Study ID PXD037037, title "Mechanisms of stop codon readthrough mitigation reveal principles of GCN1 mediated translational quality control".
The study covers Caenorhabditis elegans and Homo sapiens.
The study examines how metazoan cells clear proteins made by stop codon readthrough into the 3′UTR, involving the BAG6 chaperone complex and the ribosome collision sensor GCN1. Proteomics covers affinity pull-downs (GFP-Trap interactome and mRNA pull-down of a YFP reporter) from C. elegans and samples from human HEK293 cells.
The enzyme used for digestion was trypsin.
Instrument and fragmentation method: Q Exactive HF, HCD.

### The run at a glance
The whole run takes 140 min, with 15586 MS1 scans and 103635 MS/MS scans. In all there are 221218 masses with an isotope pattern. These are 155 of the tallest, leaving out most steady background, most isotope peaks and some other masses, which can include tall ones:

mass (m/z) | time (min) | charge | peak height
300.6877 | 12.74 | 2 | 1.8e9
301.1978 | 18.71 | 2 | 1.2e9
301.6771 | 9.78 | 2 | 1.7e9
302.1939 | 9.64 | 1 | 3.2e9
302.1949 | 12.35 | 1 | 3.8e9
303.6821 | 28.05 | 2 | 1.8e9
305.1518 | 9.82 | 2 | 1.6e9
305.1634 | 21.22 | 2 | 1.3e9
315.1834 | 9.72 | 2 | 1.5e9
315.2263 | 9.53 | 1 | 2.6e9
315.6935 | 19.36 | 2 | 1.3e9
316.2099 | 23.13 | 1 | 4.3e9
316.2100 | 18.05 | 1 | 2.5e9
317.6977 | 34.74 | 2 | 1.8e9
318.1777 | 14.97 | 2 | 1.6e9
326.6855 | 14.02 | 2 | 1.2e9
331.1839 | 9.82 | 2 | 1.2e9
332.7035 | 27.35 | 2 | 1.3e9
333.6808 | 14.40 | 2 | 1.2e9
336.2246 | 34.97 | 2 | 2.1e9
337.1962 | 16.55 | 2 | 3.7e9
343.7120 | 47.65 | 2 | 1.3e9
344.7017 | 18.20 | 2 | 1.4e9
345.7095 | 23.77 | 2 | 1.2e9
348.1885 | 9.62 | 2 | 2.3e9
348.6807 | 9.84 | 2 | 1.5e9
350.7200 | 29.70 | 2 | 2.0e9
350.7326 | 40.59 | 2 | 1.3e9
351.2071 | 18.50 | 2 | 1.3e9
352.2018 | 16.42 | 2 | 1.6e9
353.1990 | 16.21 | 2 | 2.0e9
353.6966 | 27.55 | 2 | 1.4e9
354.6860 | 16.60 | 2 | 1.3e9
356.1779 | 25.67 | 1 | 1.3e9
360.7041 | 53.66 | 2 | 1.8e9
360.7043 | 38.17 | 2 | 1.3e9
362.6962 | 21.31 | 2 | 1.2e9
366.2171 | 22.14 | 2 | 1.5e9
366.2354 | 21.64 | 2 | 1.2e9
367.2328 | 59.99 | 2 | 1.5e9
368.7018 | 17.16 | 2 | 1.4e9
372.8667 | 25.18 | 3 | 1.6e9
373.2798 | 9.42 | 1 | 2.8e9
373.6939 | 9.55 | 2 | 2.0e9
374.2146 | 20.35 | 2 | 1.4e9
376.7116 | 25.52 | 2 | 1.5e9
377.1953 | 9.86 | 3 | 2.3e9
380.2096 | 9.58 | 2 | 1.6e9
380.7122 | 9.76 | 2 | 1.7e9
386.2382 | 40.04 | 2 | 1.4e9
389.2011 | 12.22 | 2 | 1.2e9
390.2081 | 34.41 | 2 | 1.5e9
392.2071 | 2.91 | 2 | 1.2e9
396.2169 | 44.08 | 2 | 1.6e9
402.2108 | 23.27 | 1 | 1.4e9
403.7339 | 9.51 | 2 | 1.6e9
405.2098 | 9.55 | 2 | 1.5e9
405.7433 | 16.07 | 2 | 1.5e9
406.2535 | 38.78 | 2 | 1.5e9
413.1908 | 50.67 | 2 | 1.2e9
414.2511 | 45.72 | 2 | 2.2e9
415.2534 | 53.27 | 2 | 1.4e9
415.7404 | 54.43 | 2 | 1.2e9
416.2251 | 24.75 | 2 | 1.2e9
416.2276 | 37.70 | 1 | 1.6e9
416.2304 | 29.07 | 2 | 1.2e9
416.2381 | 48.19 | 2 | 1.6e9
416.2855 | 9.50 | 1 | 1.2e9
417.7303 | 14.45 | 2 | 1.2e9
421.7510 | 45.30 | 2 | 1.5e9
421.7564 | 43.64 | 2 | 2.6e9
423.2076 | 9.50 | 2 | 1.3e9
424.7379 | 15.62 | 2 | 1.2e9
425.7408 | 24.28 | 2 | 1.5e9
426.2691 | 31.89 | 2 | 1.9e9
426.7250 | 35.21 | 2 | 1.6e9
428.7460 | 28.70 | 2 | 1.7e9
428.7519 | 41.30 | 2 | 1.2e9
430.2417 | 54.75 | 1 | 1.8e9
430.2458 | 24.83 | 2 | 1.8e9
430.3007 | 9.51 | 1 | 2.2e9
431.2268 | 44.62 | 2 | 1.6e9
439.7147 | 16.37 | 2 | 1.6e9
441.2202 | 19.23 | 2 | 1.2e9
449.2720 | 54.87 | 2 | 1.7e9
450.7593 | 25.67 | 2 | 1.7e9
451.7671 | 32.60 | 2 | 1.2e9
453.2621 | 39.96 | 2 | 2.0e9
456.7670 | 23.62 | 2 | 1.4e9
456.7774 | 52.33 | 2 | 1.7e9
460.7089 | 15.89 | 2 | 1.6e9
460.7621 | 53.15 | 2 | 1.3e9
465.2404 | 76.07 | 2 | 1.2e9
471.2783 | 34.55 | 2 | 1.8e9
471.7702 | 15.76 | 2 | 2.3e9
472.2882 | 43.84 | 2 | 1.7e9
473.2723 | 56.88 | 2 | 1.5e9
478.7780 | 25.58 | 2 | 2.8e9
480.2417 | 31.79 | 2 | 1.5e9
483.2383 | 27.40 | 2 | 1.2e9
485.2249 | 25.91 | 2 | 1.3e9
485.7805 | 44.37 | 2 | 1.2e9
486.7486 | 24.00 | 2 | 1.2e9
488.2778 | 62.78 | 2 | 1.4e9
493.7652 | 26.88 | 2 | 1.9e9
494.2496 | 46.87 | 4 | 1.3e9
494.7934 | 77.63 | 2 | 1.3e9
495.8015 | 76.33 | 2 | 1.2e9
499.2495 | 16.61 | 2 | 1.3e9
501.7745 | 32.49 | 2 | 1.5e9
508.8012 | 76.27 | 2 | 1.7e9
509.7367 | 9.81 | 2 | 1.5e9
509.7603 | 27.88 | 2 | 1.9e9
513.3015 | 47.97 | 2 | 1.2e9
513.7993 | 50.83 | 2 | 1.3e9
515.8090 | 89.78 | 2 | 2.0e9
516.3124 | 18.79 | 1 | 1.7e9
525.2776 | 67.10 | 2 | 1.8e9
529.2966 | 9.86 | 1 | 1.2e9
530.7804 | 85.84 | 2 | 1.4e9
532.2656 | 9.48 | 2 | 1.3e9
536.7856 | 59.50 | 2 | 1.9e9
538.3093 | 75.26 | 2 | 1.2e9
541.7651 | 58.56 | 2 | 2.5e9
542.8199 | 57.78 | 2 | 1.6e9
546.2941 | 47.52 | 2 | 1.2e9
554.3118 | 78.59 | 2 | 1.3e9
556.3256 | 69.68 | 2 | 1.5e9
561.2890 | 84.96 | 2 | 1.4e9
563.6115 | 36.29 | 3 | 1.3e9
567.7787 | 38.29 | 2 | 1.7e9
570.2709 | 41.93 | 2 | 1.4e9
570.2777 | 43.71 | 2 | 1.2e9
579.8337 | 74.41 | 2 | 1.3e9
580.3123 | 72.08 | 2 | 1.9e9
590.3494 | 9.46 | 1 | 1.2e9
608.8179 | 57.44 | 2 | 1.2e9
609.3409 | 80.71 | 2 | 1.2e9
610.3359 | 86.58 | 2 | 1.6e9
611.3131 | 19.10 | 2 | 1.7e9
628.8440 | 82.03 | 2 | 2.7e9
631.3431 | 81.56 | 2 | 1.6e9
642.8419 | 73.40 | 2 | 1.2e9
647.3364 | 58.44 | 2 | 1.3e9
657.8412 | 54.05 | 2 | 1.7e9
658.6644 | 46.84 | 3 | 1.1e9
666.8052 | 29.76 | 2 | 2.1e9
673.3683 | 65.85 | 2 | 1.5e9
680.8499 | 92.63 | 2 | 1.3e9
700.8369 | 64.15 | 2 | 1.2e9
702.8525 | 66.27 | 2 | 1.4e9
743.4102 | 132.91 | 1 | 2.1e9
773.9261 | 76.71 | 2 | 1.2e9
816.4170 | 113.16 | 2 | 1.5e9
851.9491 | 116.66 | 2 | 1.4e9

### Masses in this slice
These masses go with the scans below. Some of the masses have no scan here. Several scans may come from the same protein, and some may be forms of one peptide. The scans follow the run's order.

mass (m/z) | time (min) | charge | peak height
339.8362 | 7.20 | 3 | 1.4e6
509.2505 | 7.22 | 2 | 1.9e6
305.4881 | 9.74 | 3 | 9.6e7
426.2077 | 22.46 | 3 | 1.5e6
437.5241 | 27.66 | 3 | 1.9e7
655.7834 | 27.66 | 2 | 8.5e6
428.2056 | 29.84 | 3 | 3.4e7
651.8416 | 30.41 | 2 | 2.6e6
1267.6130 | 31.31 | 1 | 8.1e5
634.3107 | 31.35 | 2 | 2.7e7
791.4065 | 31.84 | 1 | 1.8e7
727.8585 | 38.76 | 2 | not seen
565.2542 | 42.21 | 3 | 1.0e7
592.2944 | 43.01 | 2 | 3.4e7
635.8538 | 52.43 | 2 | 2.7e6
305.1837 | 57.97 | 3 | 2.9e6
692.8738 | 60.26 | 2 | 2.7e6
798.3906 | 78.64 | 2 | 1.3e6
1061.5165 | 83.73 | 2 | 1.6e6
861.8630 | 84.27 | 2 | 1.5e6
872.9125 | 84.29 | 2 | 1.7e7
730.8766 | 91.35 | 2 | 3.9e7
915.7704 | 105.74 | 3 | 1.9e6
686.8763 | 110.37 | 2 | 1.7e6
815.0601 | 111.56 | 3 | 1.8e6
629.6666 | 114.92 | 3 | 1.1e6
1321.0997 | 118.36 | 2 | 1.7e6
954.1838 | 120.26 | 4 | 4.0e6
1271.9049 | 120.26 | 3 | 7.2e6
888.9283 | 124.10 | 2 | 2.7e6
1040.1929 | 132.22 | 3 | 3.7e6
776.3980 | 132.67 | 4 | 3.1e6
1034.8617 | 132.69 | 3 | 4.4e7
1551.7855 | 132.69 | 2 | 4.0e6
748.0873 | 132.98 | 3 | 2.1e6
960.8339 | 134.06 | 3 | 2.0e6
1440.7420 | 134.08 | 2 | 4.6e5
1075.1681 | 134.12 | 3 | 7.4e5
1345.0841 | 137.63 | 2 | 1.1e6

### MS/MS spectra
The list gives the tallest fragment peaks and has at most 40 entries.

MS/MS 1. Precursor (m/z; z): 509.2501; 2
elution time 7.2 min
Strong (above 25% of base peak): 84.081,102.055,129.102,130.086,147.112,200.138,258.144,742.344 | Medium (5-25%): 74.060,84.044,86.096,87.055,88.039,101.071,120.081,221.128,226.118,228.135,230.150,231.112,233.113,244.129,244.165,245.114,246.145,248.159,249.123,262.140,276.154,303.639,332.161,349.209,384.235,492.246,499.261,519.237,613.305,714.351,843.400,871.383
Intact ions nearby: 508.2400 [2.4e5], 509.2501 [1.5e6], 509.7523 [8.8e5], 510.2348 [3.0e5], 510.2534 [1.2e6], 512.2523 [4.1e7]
Ion assignments: imm E-H2O 84.04; imm K-NH3 84.08; imm L/I 86.10; a1 87.06; imm D 88.04; imm E 102.06; y1-H2O 129.10; y1-NH3 130.09; y1 147.11; a2 200.14; b2 228.14; y2-H2O 258.14; y2 276.15; b3 384.24; b4 499.26; y4 519.24; b5 613.31; a6 714.35; b6 742.34; b7 871.38
Likeliest peptide: NIRDNEEK
Confidence in the match: very high, 99%

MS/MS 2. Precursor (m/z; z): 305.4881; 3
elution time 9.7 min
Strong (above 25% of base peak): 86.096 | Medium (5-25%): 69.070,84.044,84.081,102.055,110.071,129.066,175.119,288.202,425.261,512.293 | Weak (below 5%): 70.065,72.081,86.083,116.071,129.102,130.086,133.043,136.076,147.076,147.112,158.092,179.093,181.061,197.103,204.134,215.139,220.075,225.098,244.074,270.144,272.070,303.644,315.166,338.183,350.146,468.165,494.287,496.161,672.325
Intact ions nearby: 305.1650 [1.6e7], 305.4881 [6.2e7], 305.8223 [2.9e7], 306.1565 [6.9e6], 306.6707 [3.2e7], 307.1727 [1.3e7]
Ion assignments: imm E-H2O 84.04; imm L/I 86.10; imm E 102.06; imm H 110.07; imm C(cam) 133.04; y1-NH3 158.09; y1 175.12; int(SH-CO) 197.10; a2 215.14; int(SH) 225.10; y2 288.20; int(SHI) 338.18; y3 425.26; y4-H2O 494.29; y4 512.29; y5 672.33
Likeliest peptide: IEC(cam)SHIR
Confidence in the match: very high, 99%

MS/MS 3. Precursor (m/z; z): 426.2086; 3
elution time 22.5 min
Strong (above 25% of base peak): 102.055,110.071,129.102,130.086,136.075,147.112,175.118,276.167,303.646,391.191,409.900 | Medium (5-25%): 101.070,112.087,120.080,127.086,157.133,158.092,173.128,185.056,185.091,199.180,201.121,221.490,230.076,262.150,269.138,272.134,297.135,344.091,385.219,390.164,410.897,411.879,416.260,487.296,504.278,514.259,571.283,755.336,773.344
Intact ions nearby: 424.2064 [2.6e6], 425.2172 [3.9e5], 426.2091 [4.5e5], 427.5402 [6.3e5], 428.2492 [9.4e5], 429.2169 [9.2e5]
Ion assignments: imm E 102.06; imm R-NH3 112.09; y1-NH3 158.09; y1 175.12; b2 272.13; y2 276.17; b3 385.22; y3 391.19; y4 504.28; b4 514.26; b5 571.28; b7-H2O 755.34; b7 773.34
Likeliest peptide: RDLEGSDIDTR
Confidence in the match: very high, 99%

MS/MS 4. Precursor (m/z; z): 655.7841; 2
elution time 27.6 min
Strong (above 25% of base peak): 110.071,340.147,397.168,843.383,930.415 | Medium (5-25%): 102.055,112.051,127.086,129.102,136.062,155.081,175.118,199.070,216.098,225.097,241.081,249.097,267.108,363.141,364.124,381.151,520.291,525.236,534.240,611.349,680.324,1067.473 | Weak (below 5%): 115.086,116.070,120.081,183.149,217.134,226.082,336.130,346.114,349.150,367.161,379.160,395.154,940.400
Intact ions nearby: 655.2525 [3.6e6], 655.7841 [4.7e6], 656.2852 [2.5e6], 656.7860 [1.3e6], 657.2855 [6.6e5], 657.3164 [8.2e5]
Ion assignments: imm E 102.06; imm H 110.07; y1 175.12; a2 216.10; int(HS) 225.10; b2-H2O 226.08; int(EH-H2O) 249.10; int(EH) 267.11; b3-H2O 363.14; b3-NH3 364.12; b3 381.15; y4 520.29; y8-H2O 2+ 525.24; y8 2+ 534.24; y5 680.32; y6 843.38; y7 930.42; y8 1067.47
Likeliest peptide: NEHSYC(cam)TMIR
Confidence in the match: very high, 99%

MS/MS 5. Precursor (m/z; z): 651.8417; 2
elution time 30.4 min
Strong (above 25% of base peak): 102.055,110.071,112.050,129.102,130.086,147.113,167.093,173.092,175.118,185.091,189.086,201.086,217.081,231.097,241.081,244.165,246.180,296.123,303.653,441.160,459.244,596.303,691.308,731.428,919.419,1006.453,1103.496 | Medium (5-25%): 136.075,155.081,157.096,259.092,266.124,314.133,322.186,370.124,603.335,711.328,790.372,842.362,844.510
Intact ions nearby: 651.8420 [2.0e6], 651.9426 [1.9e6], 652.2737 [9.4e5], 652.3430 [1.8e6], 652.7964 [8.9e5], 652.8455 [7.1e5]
Ion assignments: a1 102.06; y1-H2O 129.10; y1-NH3 130.09; y1 147.11; a2 231.10; b2-H2O 241.08; y2 246.18; b2 259.09; b3-H2O 370.12; b4-H2O 441.16; y5 603.34; y6 731.43; y7 844.51
Likeliest peptide: EEEAIKEEVVK
Confidence in the match: very high, 99%
Apparently also in the isolation window: AEPSEVDMNSPK, charge 2, m/z 652.29; its peaks: b2 201.09; y2 244.17; y6 691.31; y7 790.37; y8 919.42; y9 1006.45; y10 1103.50

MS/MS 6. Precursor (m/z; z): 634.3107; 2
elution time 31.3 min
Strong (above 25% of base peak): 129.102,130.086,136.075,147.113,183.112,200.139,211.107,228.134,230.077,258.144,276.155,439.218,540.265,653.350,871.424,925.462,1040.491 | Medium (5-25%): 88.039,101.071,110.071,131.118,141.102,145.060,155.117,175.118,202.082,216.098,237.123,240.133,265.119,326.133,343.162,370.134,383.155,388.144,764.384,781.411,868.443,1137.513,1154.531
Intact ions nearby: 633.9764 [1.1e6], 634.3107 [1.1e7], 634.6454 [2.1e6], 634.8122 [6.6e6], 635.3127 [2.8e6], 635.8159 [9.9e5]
Ion assignments: imm D 88.04; imm Q 101.07; y1-H2O 129.10; y1-NH3 130.09; imm Y 136.08; int(GS) 145.06; y1 147.11; a2 200.14; int(ND-CO) 202.08; b2-NH3 211.11; int(SQ) 216.10; b2 228.13; int(ND) 230.08; int(TY-CO) 237.12; y2-H2O 258.14; int(TY) 265.12; y2 276.16; b3-NH3 326.13; b3 343.16; b4-NH3 383.16; int(DGSQ) 388.14; y3 439.22; y4 540.27; y5 653.35; y6-NH3 764.38; y6 781.41; y7 868.44; y8 925.46; y9 1040.49; y10-NH3 1137.51; y10 1154.53
Likeliest peptide: LNDGSQITYEK
Confidence in the match: very high, 99%

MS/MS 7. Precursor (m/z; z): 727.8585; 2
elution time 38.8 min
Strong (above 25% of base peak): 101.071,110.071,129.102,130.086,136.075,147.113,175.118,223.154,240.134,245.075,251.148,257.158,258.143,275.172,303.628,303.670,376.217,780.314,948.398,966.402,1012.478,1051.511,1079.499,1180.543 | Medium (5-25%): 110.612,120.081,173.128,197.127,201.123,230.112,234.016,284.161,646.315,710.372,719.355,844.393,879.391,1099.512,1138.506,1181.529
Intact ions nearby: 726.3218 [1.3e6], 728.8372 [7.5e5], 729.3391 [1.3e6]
Ion assignments: imm Q 101.07; y1-H2O 129.10; y1-NH3 130.09; imm Y 136.08; y1 147.11; y2-H2O 257.16; y2-NH3 258.14; y2 275.17; y3 376.22; p-NH3 2+ 719.36; b6 780.31; b7 879.39; b8-H2O 948.40; b8 966.40; a9 1051.51; b9 1079.50; b10 1180.54
Likeliest peptide: N(deam)RESYEVSLTQK
Confidence in the match: high, 90%

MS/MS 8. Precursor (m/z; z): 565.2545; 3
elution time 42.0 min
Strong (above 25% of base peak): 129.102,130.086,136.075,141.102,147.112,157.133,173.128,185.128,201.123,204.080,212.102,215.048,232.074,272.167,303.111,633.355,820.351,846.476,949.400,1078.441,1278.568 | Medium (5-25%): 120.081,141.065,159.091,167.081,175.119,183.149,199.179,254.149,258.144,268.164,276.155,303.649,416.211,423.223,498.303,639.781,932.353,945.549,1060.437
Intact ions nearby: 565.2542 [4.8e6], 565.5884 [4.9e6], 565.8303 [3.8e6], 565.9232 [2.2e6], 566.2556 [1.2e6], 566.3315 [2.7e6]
Ion assignments: y1-H2O 129.10; y1-NH3 130.09; y1 147.11; a2 204.08; b2 232.07; b3 303.11; y4 416.21; b11 2+ 639.78; y7 820.35; y8 949.40; y9-H2O 1060.44; y9 1078.44
Likeliest peptide: AC(cam)ALSIEESC(cam)R(cit)PGDK
Confidence in the match: very low, 35%

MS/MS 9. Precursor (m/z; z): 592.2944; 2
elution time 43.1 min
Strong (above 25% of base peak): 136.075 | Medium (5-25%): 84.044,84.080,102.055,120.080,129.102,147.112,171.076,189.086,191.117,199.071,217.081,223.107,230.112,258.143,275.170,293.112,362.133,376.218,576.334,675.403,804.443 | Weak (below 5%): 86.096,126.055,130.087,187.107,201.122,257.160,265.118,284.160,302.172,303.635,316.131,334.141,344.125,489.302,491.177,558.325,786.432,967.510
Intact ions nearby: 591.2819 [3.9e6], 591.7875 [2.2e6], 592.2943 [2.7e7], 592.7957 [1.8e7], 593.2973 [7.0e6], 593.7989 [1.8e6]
Against scan 7, this peptide measures about 271.13 Da lighter. Recurring here: scan 7's y1, y2 and y3.
Ion assignments: imm E-H2O 84.04; imm K-NH3 84.08; imm L/I 86.10; a1 102.06; y1-H2O 129.10; y1-NH3 130.09; imm Y 136.08; y1 147.11; int(VS) 187.11; a2 189.09; b2-H2O 199.07; int(SL) 201.12; b2 217.08; int(TQ) 230.11; y2-H2O 257.16; y2-NH3 258.14; int(YE-CO) 265.12; y2 275.17; int(SLT-H2O) 284.16; int(YE) 293.11; int(SLT) 302.17; b3-H2O 362.13; y3 376.22; y4 489.30; b4-H2O 491.18; y5-H2O 558.33; y5 576.33; y6 675.40; y7-H2O 786.43; y7 804.44; y8 967.51
Likeliest peptide: ESYEVSLTQK
Confidence in the match: very high, 99%

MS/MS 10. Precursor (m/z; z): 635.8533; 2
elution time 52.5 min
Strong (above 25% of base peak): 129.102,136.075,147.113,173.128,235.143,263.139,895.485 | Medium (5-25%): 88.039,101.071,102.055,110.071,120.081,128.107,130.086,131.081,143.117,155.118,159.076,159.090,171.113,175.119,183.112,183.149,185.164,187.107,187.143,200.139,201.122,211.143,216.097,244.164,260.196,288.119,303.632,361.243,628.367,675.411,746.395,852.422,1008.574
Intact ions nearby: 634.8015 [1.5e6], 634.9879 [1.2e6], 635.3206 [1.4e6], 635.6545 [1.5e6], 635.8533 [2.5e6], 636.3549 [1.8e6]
Ion assignments: imm Q 101.07; y1-H2O 129.10; y1-NH3 130.09; imm Y 136.08; int(LG-CO) 143.12; y1 147.11; int(LG) 171.11; a2 235.14; y2 260.20; b2 263.14; y3 361.24; y5 675.41; y7 895.49; y8 1008.57
Likeliest peptide: YVLGYK(cm)QTLK
Confidence in the match: moderate, 70%

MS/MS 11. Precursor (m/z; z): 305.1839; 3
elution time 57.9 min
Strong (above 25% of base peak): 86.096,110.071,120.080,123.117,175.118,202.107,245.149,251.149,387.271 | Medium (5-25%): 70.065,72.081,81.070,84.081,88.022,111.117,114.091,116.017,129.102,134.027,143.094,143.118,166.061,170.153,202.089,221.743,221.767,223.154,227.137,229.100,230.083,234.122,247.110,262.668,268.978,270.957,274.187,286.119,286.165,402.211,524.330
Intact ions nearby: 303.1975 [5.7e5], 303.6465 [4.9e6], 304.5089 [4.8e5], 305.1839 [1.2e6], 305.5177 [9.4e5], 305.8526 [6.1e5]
Ion assignments: imm V 72.08; imm K-NH3 84.08; imm L/I 86.10; imm H 110.07; imm F 120.08; y1 175.12; y4 2+ 262.67; y2 274.19; y3 387.27; y4 524.33
Likeliest peptide: KNFHLVR
Confidence in the match: high, 95%

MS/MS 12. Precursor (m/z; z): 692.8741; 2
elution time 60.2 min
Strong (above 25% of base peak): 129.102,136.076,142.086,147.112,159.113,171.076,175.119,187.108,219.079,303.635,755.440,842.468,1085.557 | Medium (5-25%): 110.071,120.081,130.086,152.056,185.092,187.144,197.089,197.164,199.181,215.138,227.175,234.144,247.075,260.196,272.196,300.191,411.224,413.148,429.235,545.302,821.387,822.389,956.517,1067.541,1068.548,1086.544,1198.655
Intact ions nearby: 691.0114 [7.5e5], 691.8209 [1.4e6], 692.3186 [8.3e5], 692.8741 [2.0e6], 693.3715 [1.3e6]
Ion assignments: a1 159.11; y1 175.12; a2 272.20; b2 300.19; b3-H2O 411.22; b3 429.24; y5 545.30; y7 755.44; y8 842.47; y9 956.52; y10-H2O 1067.54; y10-NH3 1068.55; y10 1085.56; y11 1198.66
Likeliest peptide: K(cm)LENSPLGEALR
Confidence in the match: moderate, 75%

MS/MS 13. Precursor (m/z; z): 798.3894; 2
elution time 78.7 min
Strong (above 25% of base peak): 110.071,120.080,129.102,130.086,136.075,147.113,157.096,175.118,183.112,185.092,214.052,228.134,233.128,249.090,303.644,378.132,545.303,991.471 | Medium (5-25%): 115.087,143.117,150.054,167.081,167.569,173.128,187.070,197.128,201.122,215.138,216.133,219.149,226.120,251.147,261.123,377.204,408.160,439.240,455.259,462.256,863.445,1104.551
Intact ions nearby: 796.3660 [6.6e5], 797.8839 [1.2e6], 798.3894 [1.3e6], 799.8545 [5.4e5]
Ion assignments: y1-H2O 129.10; y1-NH3 130.09; y1 147.11; b2-CH4SO 185.09; y2-H2O 216.13; b2 249.09; b3 378.13; y4 462.26
Likeliest peptide: TM(ox)ELLTQNWDLSK selected as M+1
Confidence in the match: very high, 99%

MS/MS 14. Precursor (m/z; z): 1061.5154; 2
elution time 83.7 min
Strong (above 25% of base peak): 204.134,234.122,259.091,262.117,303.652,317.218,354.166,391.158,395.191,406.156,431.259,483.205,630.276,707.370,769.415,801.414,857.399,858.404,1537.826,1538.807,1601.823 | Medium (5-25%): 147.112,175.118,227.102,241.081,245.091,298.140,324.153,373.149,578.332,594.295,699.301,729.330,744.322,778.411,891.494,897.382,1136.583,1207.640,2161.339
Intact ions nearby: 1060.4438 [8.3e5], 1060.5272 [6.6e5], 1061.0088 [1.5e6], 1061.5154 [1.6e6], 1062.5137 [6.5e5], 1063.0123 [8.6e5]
Ion assignments: y1 147.11; int(EP) 227.10; a2 234.12; int(EE-H2O) 241.08; b2-NH3 245.09; int(EE) 259.09; b2 262.12; int(PEA) 298.14; int(EPP) 324.15; b3-H2O 373.15; b3 391.16; int(PPEA) 395.19; y5 594.30; y6 707.37; y16-CH4SO 2+ 769.42; y7 778.41; y16 2+ 801.41; y8 891.49; y11 1136.58; y12 1207.64; y16-CH4SO 1537.83; y16 1601.82
Likeliest peptide: NFEEPPEAASSALALM(ox)NSVK selected as M+1
Confidence in the match: very high, 99%

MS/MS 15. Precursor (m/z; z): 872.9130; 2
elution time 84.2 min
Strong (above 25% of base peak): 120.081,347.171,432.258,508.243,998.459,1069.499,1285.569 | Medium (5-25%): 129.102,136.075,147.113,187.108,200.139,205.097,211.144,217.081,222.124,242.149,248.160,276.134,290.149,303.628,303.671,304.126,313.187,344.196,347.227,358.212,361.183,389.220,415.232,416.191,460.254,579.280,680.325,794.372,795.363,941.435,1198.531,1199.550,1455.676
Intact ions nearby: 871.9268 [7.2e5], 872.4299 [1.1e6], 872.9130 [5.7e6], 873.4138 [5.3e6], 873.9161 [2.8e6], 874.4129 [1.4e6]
Ion assignments: no ion series assigned
Likeliest peptide: unidentified

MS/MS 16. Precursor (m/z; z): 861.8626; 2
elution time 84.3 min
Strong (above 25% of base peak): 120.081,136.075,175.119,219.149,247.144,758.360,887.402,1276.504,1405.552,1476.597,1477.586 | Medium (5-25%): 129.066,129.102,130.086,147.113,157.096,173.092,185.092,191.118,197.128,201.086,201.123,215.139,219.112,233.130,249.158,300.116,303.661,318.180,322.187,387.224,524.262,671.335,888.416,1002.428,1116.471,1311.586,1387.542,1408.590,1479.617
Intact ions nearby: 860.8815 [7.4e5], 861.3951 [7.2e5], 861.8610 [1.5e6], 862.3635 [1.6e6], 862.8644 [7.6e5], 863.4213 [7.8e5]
Ion assignments: imm F 120.08; int(AE-CO) 173.09; y1 175.12; int(FA-CO) 191.12; int(AE) 201.09; int(FA) 219.11; a2 219.15; b2 247.14; b3 318.18; y2 322.19; y3 524.26; y4 671.34; y5 758.36; y6 887.40; y7 1002.43; y8 1116.47; y9 1276.50; y10-H2O 1387.54; y10 1405.55; y11 1476.60
Likeliest peptide: VFAEC(cam)NDESFW(ox)FR
Confidence in the match: high, 90%

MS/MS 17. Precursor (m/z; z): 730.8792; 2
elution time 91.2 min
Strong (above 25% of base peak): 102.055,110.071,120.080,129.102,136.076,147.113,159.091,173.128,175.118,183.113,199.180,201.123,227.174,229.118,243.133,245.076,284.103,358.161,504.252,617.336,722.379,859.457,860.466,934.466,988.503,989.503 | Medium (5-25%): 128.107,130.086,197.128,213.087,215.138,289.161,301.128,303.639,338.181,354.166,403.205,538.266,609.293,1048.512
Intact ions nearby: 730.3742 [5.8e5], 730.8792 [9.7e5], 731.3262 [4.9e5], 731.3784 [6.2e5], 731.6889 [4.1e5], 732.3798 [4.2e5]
Ion assignments: imm E 102.06; imm Y 136.08; imm W 159.09; y1 175.12; a2 199.18; b2 227.17; y2 338.18; y4 538.27; y5 609.29; y6 722.38; y8 934.47; y9 1048.51
Likeliest peptide: LLWNPDIAAEYR
Confidence in the match: very high, 99%
Apparently also in the isolation window: LDELEELLTNNR, charge 2, m/z 729.87; its peaks: b2 229.12; y2 289.16; b3 358.16; y3 403.21; y4 504.25; y5 617.34; y7 859.46; y8 988.50

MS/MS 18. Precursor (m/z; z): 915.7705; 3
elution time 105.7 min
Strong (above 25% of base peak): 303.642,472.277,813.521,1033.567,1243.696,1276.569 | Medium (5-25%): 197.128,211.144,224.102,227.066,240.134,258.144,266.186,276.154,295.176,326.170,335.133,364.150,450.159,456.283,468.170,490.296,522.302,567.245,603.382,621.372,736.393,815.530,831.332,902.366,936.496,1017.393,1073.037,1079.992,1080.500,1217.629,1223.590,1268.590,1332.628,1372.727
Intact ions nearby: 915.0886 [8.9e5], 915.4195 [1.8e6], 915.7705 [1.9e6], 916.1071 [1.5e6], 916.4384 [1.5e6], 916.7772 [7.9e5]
Ion assignments: y4 522.30; y5 621.37; y6 736.39; y8 936.50; y9 1033.57; y19 2+ 1073.04; y22 2+ 1223.59; y11 1243.70; y12 1372.73
Likeliest peptide: GLEDGEAGEEEEKEPLPSLDVFLSR
Confidence in the match: high, 90%

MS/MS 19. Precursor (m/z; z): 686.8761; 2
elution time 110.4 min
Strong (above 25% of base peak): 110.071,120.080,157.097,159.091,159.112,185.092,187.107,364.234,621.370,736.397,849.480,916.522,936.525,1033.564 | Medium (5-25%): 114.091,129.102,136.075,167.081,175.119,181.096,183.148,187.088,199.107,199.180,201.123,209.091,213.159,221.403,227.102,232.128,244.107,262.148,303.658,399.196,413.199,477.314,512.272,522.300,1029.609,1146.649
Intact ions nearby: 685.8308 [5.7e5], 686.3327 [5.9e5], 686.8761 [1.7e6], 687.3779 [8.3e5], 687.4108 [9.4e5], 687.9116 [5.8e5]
Relative to scan 18, the neutral mass is about 1372.55 Da lighter. The peaks in common include that scan's y4, y5, y6 and y9.
Ion assignments: imm F 120.08; y1 175.12; a2 199.11; b2-H2O 209.09; b2 227.10; y2 262.15; int(PSLD) 413.20; int(PSLDV) 512.27; y4 522.30; y5 621.37; y6 736.40; y7 849.48; y9 1033.56; y10 1146.65
Likeliest peptide: EPLPSLDVFLSR
Confidence in the match: very high, 99%

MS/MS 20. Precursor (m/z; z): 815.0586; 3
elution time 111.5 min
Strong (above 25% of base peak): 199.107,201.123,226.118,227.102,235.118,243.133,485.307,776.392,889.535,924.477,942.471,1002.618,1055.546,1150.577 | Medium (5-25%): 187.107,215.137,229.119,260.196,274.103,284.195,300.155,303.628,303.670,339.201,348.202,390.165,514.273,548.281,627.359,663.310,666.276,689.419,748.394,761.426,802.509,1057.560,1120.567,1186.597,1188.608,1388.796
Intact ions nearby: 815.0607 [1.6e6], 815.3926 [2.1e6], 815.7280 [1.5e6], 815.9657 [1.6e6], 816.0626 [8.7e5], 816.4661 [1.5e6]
Ion assignments: int(EP-CO) 199.11; a2 201.12; int(PQ) 226.12; int(EP) 227.10; b2 229.12; int(PH) 235.12; y2 260.20; b3 300.16; int(PQI) 339.20; int(PHI) 348.20; int(PEY) 390.17; y4 485.31; b6 663.31; int(PEYFE) 666.28; a7 748.39; y6 761.43; b7 776.39; y7 924.48; y9 1150.58
Likeliest peptide: DIAEPHIPC(cam)LM(ox)PEYFEPQIK
Confidence in the match: high, 90%
Apparently also in the isolation window: IESEGLLSLTTQLVK, charge 2, m/z 815.97; its peaks: b2 243.13; y6 689.42; y8 889.54; y9 1002.62; y13 1388.80

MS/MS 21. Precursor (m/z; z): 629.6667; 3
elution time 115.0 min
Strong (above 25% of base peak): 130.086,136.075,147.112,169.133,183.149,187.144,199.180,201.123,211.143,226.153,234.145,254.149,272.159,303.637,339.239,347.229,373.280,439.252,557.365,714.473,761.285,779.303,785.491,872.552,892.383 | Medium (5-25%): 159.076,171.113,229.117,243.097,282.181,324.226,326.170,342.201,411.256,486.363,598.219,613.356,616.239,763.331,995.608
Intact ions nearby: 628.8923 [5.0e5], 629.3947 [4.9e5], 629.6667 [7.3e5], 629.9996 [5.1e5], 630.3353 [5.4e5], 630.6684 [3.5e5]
Ion assignments: y1-NH3 130.09; imm Y 136.08; y1 147.11; y2 234.15; int(LPI) 324.23; int(IDP) 326.17; int(IID) 342.20; y3 347.23; int(PIID) 439.25; y5 557.37; b5-H2O 598.22; b5 616.24; b6-H2O 761.29; b6 779.30; y7 785.49; b7 892.38; y9 995.61
Likeliest peptide: EDFHSYLPIIDPILSK
Confidence in the match: very high, 99%

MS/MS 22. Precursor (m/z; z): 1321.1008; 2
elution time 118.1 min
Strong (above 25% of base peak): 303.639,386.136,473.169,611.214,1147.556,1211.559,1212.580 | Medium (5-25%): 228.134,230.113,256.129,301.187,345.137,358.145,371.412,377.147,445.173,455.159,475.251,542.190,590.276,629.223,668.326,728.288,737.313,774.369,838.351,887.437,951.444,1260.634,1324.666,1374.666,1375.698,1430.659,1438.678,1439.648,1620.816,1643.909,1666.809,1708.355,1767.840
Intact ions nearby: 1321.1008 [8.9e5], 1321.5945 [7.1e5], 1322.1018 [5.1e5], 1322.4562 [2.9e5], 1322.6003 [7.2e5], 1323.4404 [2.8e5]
Ion assignments: int(VQ) 228.13; int(QT) 230.11; y3 301.19; int(QTD) 345.14; a3 358.15; b3 386.14; a4 445.17; b4-H2O 455.16; b4 473.17; y5 475.25; b5-H2O 542.19; y6 590.28; b6-H2O 629.22; b7-H2O 728.29; y7 737.31; y8 838.35; y9 951.44; y11-CH4SO 1147.56; y11 1211.56; b13 1430.66; y13 1438.68; y15 1666.81; y16 1767.84
Likeliest peptide: C(pyrocam)ELSSSVQTDINLPYLTM(ox)DSSGPK
Confidence in the match: moderate, 70%

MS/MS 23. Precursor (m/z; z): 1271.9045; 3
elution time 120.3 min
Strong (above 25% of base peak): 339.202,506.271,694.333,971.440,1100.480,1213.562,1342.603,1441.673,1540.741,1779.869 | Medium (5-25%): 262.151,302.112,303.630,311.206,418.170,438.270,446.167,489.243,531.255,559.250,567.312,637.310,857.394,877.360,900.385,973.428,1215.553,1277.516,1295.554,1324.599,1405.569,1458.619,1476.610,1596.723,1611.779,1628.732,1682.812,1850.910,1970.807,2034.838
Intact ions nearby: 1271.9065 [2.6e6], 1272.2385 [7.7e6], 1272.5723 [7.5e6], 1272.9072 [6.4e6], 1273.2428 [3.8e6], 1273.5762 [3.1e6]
Ion assignments: y2 262.15; int(DW) 302.11; int(PAAV) 339.20; a4 418.17; int(PAAVV) 438.27; b4 446.17; y4-NH3 489.24; y4 506.27; a5 531.26; b5 559.25; int(PAAVVE) 567.31; y5 637.31; y6 694.33; y7 857.39; y8 971.44; y9 1100.48; y10 1213.56; b12 1295.55; y11-H2O 1324.60; y11 1342.60; y12 1441.67; b13 1458.62; y13 1540.74; y14 1611.78; y15 1682.81; y16 1779.87; y17 1850.91; b18 2034.84
Likeliest peptide: GSDWLGDQDAIHYM(ox)TEQAPAAVVELENYGMPFSR
Confidence in the match: very high, 99%

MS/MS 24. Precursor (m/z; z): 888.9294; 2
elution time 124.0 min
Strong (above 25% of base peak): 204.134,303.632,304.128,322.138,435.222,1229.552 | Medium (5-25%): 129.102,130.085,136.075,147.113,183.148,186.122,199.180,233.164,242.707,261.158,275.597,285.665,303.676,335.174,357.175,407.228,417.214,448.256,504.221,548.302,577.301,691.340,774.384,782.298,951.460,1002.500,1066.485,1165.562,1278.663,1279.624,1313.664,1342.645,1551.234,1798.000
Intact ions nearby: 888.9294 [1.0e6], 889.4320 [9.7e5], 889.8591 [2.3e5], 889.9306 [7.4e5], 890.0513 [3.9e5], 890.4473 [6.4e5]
Ion assignments: y1-H2O 129.10; y1-NH3 130.09; imm Y 136.08; y1 147.11; y2-H2O 186.12; y2 204.13; int(FI-CO) 233.16; int(FI) 261.16; b3-H2O 304.13; b3 322.14; y3 335.17; int(NEL) 357.18; a4 407.23; b4-H2O 417.21; b4 435.22; y4 448.26; b5 548.30; y5 577.30; y6 691.34; y7-CH4SO 774.38; y8 951.46; y9 1066.49; y10 1229.55; y11 1342.65
Likeliest peptide: SSFIIYDIM(ox)NELMGK
Confidence in the match: very high, 99%

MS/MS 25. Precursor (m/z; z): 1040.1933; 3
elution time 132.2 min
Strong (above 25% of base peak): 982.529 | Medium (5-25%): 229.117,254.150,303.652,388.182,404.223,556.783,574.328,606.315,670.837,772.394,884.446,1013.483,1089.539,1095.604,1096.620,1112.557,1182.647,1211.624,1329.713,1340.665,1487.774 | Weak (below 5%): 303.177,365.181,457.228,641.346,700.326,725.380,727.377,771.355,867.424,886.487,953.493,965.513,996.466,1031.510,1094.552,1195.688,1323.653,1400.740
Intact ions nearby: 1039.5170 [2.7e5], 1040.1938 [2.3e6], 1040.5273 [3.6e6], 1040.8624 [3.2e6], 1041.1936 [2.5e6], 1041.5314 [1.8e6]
Ion assignments: y2 303.18; b4 388.18; y3 404.22; int(EVVE) 457.23; y5 574.33; b7 700.33; b8 771.36; b9-NH3 867.42; b9 884.45; b10-NH3 996.47; b10 1013.48; y9 1089.54; b11-H2O 1094.55; b11 1112.56; b12 1211.62; b13-NH3 1323.65; b13 1340.67
Likeliest peptide: VSNSPSQAIEVVELASAFSLP(ox)IC(cam)EGLTQR
Confidence in the match: low, 40%

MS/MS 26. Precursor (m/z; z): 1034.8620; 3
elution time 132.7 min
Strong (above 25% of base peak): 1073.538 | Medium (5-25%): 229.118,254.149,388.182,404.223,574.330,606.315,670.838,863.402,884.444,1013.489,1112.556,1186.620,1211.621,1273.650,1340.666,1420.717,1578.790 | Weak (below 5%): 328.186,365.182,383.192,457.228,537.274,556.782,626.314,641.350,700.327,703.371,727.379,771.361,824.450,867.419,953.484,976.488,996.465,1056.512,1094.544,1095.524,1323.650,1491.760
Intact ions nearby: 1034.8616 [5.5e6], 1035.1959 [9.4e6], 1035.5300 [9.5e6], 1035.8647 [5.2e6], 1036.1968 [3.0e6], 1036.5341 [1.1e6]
Ion assignments: int(EV) 229.12; int(EVV) 328.19; b4 388.18; y3 404.22; int(EVVE) 457.23; y9 2+ 537.27; y5 574.33; int(PSQAIE) 626.31; b7 700.33; y6 703.37; b8 771.36; y7 863.40; b9-NH3 867.42; b9 884.44; y8 976.49; b10-NH3 996.47; b10 1013.49; y9-NH3 1056.51; y9 1073.54; b11-H2O 1094.54; b11-NH3 1095.52; b11 1112.56; y10 1186.62; b12 1211.62; y11 1273.65; b13-NH3 1323.65; b13 1340.67; y12 1420.72; y13 1491.76; y14 1578.79
Likeliest peptide: VSNSPSQAIEVVELASAFSLPIC(cam)EGLTQR
Confidence in the match: very high, 99%

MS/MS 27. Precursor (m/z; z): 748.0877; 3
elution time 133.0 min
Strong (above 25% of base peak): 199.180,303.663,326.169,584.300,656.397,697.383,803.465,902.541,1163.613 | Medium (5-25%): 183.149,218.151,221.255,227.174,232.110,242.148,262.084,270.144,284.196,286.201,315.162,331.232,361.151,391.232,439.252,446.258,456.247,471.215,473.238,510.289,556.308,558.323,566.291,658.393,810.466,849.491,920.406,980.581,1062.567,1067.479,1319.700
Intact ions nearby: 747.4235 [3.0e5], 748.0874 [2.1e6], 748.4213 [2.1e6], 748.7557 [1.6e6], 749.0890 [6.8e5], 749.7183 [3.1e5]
Ion assignments: a2 199.18; y2 218.15; b2 227.17; int(GIA) 242.15; int(TC(cam)) 262.08; int(GLI) 284.20; int(PID) 326.17; y3 331.23; int(VTC(cam)) 361.15; int(PIDL) 439.25; y4 446.26; b5 456.25; int(FPID) 473.24; int(PIDLA) 510.29; y6 656.40; b8 697.38; y7 803.47; b9 810.47; y8 902.54; b11 980.58; y9 1062.57; y10 1163.61; y12 1319.70
Likeliest peptide: LIN(deam)GGIAGLIGVTC(cam)VFPIDLAK
Confidence in the match: high, 95%

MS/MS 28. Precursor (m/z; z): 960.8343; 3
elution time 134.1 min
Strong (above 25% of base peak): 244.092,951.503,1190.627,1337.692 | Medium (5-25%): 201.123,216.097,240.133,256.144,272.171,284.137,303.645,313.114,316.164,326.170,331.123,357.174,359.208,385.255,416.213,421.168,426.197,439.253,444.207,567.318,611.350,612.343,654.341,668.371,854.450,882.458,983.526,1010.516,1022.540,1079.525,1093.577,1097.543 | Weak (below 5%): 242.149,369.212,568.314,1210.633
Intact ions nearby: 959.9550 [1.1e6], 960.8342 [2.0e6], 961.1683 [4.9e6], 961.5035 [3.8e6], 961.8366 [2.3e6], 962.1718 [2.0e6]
Ion assignments: int(LS) 201.12; a3 216.10; int(PAA) 240.13; int(LQ) 242.15; b3 244.09; int(PW-CO) 256.14; y2 272.17; int(PW) 284.14; int(FPA) 316.16; int(PVE) 326.17; b4 357.17; int(ALSP) 369.21; y3 385.26; a5 416.21; b5-H2O 426.20; int(PVEL) 439.25; b5 444.21; y5 611.35; int(PVELQS) 654.34; y6 668.37; y7 854.45; b9 882.46; y8 951.50; b10 1010.52; y9 1022.54; b11-H2O 1079.53; y10 1093.58; b11 1097.54; y11 1190.63; b12 1210.63; y12 1337.69
Likeliest peptide: DGALSPVELQSLFSVFPAAPWGPELPR
Confidence in the match: very high, 99%

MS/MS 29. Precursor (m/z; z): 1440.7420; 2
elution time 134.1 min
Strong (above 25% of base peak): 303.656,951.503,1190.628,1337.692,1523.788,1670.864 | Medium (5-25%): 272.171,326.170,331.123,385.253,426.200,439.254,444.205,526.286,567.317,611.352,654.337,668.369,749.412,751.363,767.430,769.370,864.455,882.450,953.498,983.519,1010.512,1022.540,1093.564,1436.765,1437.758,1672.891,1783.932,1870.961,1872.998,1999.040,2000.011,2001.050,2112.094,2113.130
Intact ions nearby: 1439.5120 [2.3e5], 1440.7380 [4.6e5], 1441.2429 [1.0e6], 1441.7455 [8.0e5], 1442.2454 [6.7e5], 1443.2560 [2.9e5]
The same neutral mass as scan 28, in a different charge state and at about the same time. Recurring here: scan 28's y3, y5, y6, y8, y9, y10, y11 and y12.
Ion assignments: y2 272.17; int(PVE) 326.17; y3 385.25; b5-H2O 426.20; int(PVEL) 439.25; b5 444.21; y5 611.35; y6 668.37; b8-H2O 751.36; b8 769.37; b9-H2O 864.46; b9 882.45; y8 951.50; b10 1010.51; y9 1022.54; y10 1093.56; y11 1190.63; y12 1337.69; y13 1436.77; y13 M+1 1437.76; y14 1523.79; y15 1670.86; y16 1783.93; y17 1870.96; y18 1999.04; y19 2112.09
Likeliest peptide: DGALSPVELQSLFSVFPAAPWGPELPR
Confidence in the match: very high, 99%

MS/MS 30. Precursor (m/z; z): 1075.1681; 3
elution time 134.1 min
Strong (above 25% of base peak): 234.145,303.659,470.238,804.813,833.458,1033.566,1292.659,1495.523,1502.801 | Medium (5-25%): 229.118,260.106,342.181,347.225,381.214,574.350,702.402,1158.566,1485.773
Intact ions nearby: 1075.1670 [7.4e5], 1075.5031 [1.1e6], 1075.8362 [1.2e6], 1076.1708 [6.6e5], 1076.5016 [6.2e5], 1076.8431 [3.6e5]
Ion assignments: y2 234.15; int(MQ) 260.11; int(PIM) 342.18; y3 347.23; int(PIMQ) 470.24; y5 574.35; y6 702.40; y7 833.46; y9 1033.57; y11 1292.66; y13-NH3 1485.77; b15 1495.52; y13 1502.80
Likeliest peptide: AM(ox)EGLGM(ox)DEGDGEGNILPIMQSIMQNLLSK
Confidence in the match: high, 90%

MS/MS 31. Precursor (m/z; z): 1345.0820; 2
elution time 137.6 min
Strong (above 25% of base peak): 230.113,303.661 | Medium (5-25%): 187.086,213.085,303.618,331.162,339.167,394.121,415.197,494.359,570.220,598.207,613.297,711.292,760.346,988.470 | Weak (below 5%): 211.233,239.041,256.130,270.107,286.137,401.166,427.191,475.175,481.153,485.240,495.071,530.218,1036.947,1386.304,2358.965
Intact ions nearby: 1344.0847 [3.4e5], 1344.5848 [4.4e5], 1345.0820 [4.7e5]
Ion assignments: no ion series assigned
Likeliest peptide: unassigned

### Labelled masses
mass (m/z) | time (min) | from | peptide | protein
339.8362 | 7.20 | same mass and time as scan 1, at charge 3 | NIRDNEEK | TNPO1 (or a close relative)
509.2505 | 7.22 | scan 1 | NIRDNEEK | TNPO1 (or a close relative)
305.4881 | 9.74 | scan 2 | IEC(cam)SHIR | NOP16
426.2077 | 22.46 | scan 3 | RDLEGSDIDTR | CSE1L
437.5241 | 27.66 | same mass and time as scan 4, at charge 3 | NEHSYC(cam)TMIR | PTCD3
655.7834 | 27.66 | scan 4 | NEHSYC(cam)TMIR | PTCD3
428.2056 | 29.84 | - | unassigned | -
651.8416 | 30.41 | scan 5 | EEEAIKEEVVK | CCAR2
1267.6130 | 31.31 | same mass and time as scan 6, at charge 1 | LNDGSQITYEK | AIFM1
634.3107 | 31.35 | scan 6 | LNDGSQITYEK | AIFM1
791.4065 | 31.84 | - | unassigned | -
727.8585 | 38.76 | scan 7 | N(deam)RESYEVSLTQK | OCIAD1
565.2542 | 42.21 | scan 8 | AC(cam)ALSIEESC(cam)R(cit)PGDK (only a guess) | SDHA, if the peptide is right
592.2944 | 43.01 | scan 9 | ESYEVSLTQK | OCIAD1
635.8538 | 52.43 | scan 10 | YVLGYK(cm)QTLK (uncertain) | RPL30, if the peptide is right
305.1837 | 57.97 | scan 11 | KNFHLVR | ASPM
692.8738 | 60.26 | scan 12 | K(cm)LENSPLGEALR (uncertain) | OCIAD1, if the peptide is right
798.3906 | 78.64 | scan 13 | TM(ox)ELLTQNWDLSK selected as M+1 | ASPM
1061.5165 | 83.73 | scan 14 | NFEEPPEAASSALALM(ox)NSVK selected as M+1 | CCDC106
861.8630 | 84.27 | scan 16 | VFAEC(cam)NDESFW(ox)FR | OCIAD1
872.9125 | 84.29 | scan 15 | unassigned | -
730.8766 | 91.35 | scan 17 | LLWNPDIAAEYR | ASPM
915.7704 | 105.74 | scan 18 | GLEDGEAGEEEEKEPLPSLDVFLSR | ESS2
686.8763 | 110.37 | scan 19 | EPLPSLDVFLSR | ESS2
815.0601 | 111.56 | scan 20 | DIAEPHIPC(cam)LM(ox)PEYFEPQIK | PTCD3
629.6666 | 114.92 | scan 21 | EDFHSYLPIIDPILSK | ASPM
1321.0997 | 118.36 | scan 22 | C(pyrocam)ELSSSVQTDINLPYLTM(ox)DSSGPK (uncertain) | HSPA9, if the peptide is right
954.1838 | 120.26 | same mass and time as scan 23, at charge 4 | GSDWLGDQDAIHYM(ox)TEQAPAAVVELENYGMPFSR | SDHA
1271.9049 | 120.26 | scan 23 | GSDWLGDQDAIHYM(ox)TEQAPAAVVELENYGMPFSR | SDHA
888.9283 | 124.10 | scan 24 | SSFIIYDIM(ox)NELMGK | PTCD3
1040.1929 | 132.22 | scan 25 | VSNSPSQAIEVVELASAFSLP(ox)IC(cam)EGLTQR (only a guess) | PTCD3, if the peptide is right
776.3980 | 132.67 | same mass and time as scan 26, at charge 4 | VSNSPSQAIEVVELASAFSLPIC(cam)EGLTQR | PTCD3
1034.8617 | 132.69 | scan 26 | VSNSPSQAIEVVELASAFSLPIC(cam)EGLTQR | PTCD3
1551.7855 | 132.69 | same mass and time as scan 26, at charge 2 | VSNSPSQAIEVVELASAFSLPIC(cam)EGLTQR | PTCD3
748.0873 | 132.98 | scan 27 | LIN(deam)GGIAGLIGVTC(cam)VFPIDLAK | SLC25A22
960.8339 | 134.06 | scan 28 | DGALSPVELQSLFSVFPAAPWGPELPR | RHOT2
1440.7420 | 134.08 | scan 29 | DGALSPVELQSLFSVFPAAPWGPELPR | RHOT2
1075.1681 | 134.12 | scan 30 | AM(ox)EGLGM(ox)DEGDGEGNILPIMQSIMQNLLSK | PEX19
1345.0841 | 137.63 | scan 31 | unassigned | -

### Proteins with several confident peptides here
- Scans 4, 20, 24 and 26: 4 peptides of Small ribosomal subunit protein mS39 (PTCD3, Q96EY7, Homo sapiens). These scans cover residues 131-150, 255-264, 389-403 and 620-648 of its 689 residues. Scan 25 may belong here too.
- Scans 7, 9 and 16: 3 peptides of OCIA domain-containing protein 1 (OCIAD1, Q9NX40, Homo sapiens). These scans cover residues 34-46 and 206-217 of its 245 residues. Scan 12 may belong here too.
- Scans 11, 13, 17 and 21: 4 peptides of Abnormal spindle-like microcephaly-associated protein (ASPM, Q8IZT6, Homo sapiens). These scans cover residues 539-554, 855-866, 981-993 and 1215-1221 of its 3477 residues.
- Scans 18 and 19: 2 peptides of Splicing factor ESS-2 homolog (ESS2, Q96DF8, Homo sapiens). These scans cover residues 130-154 of its 476 residues.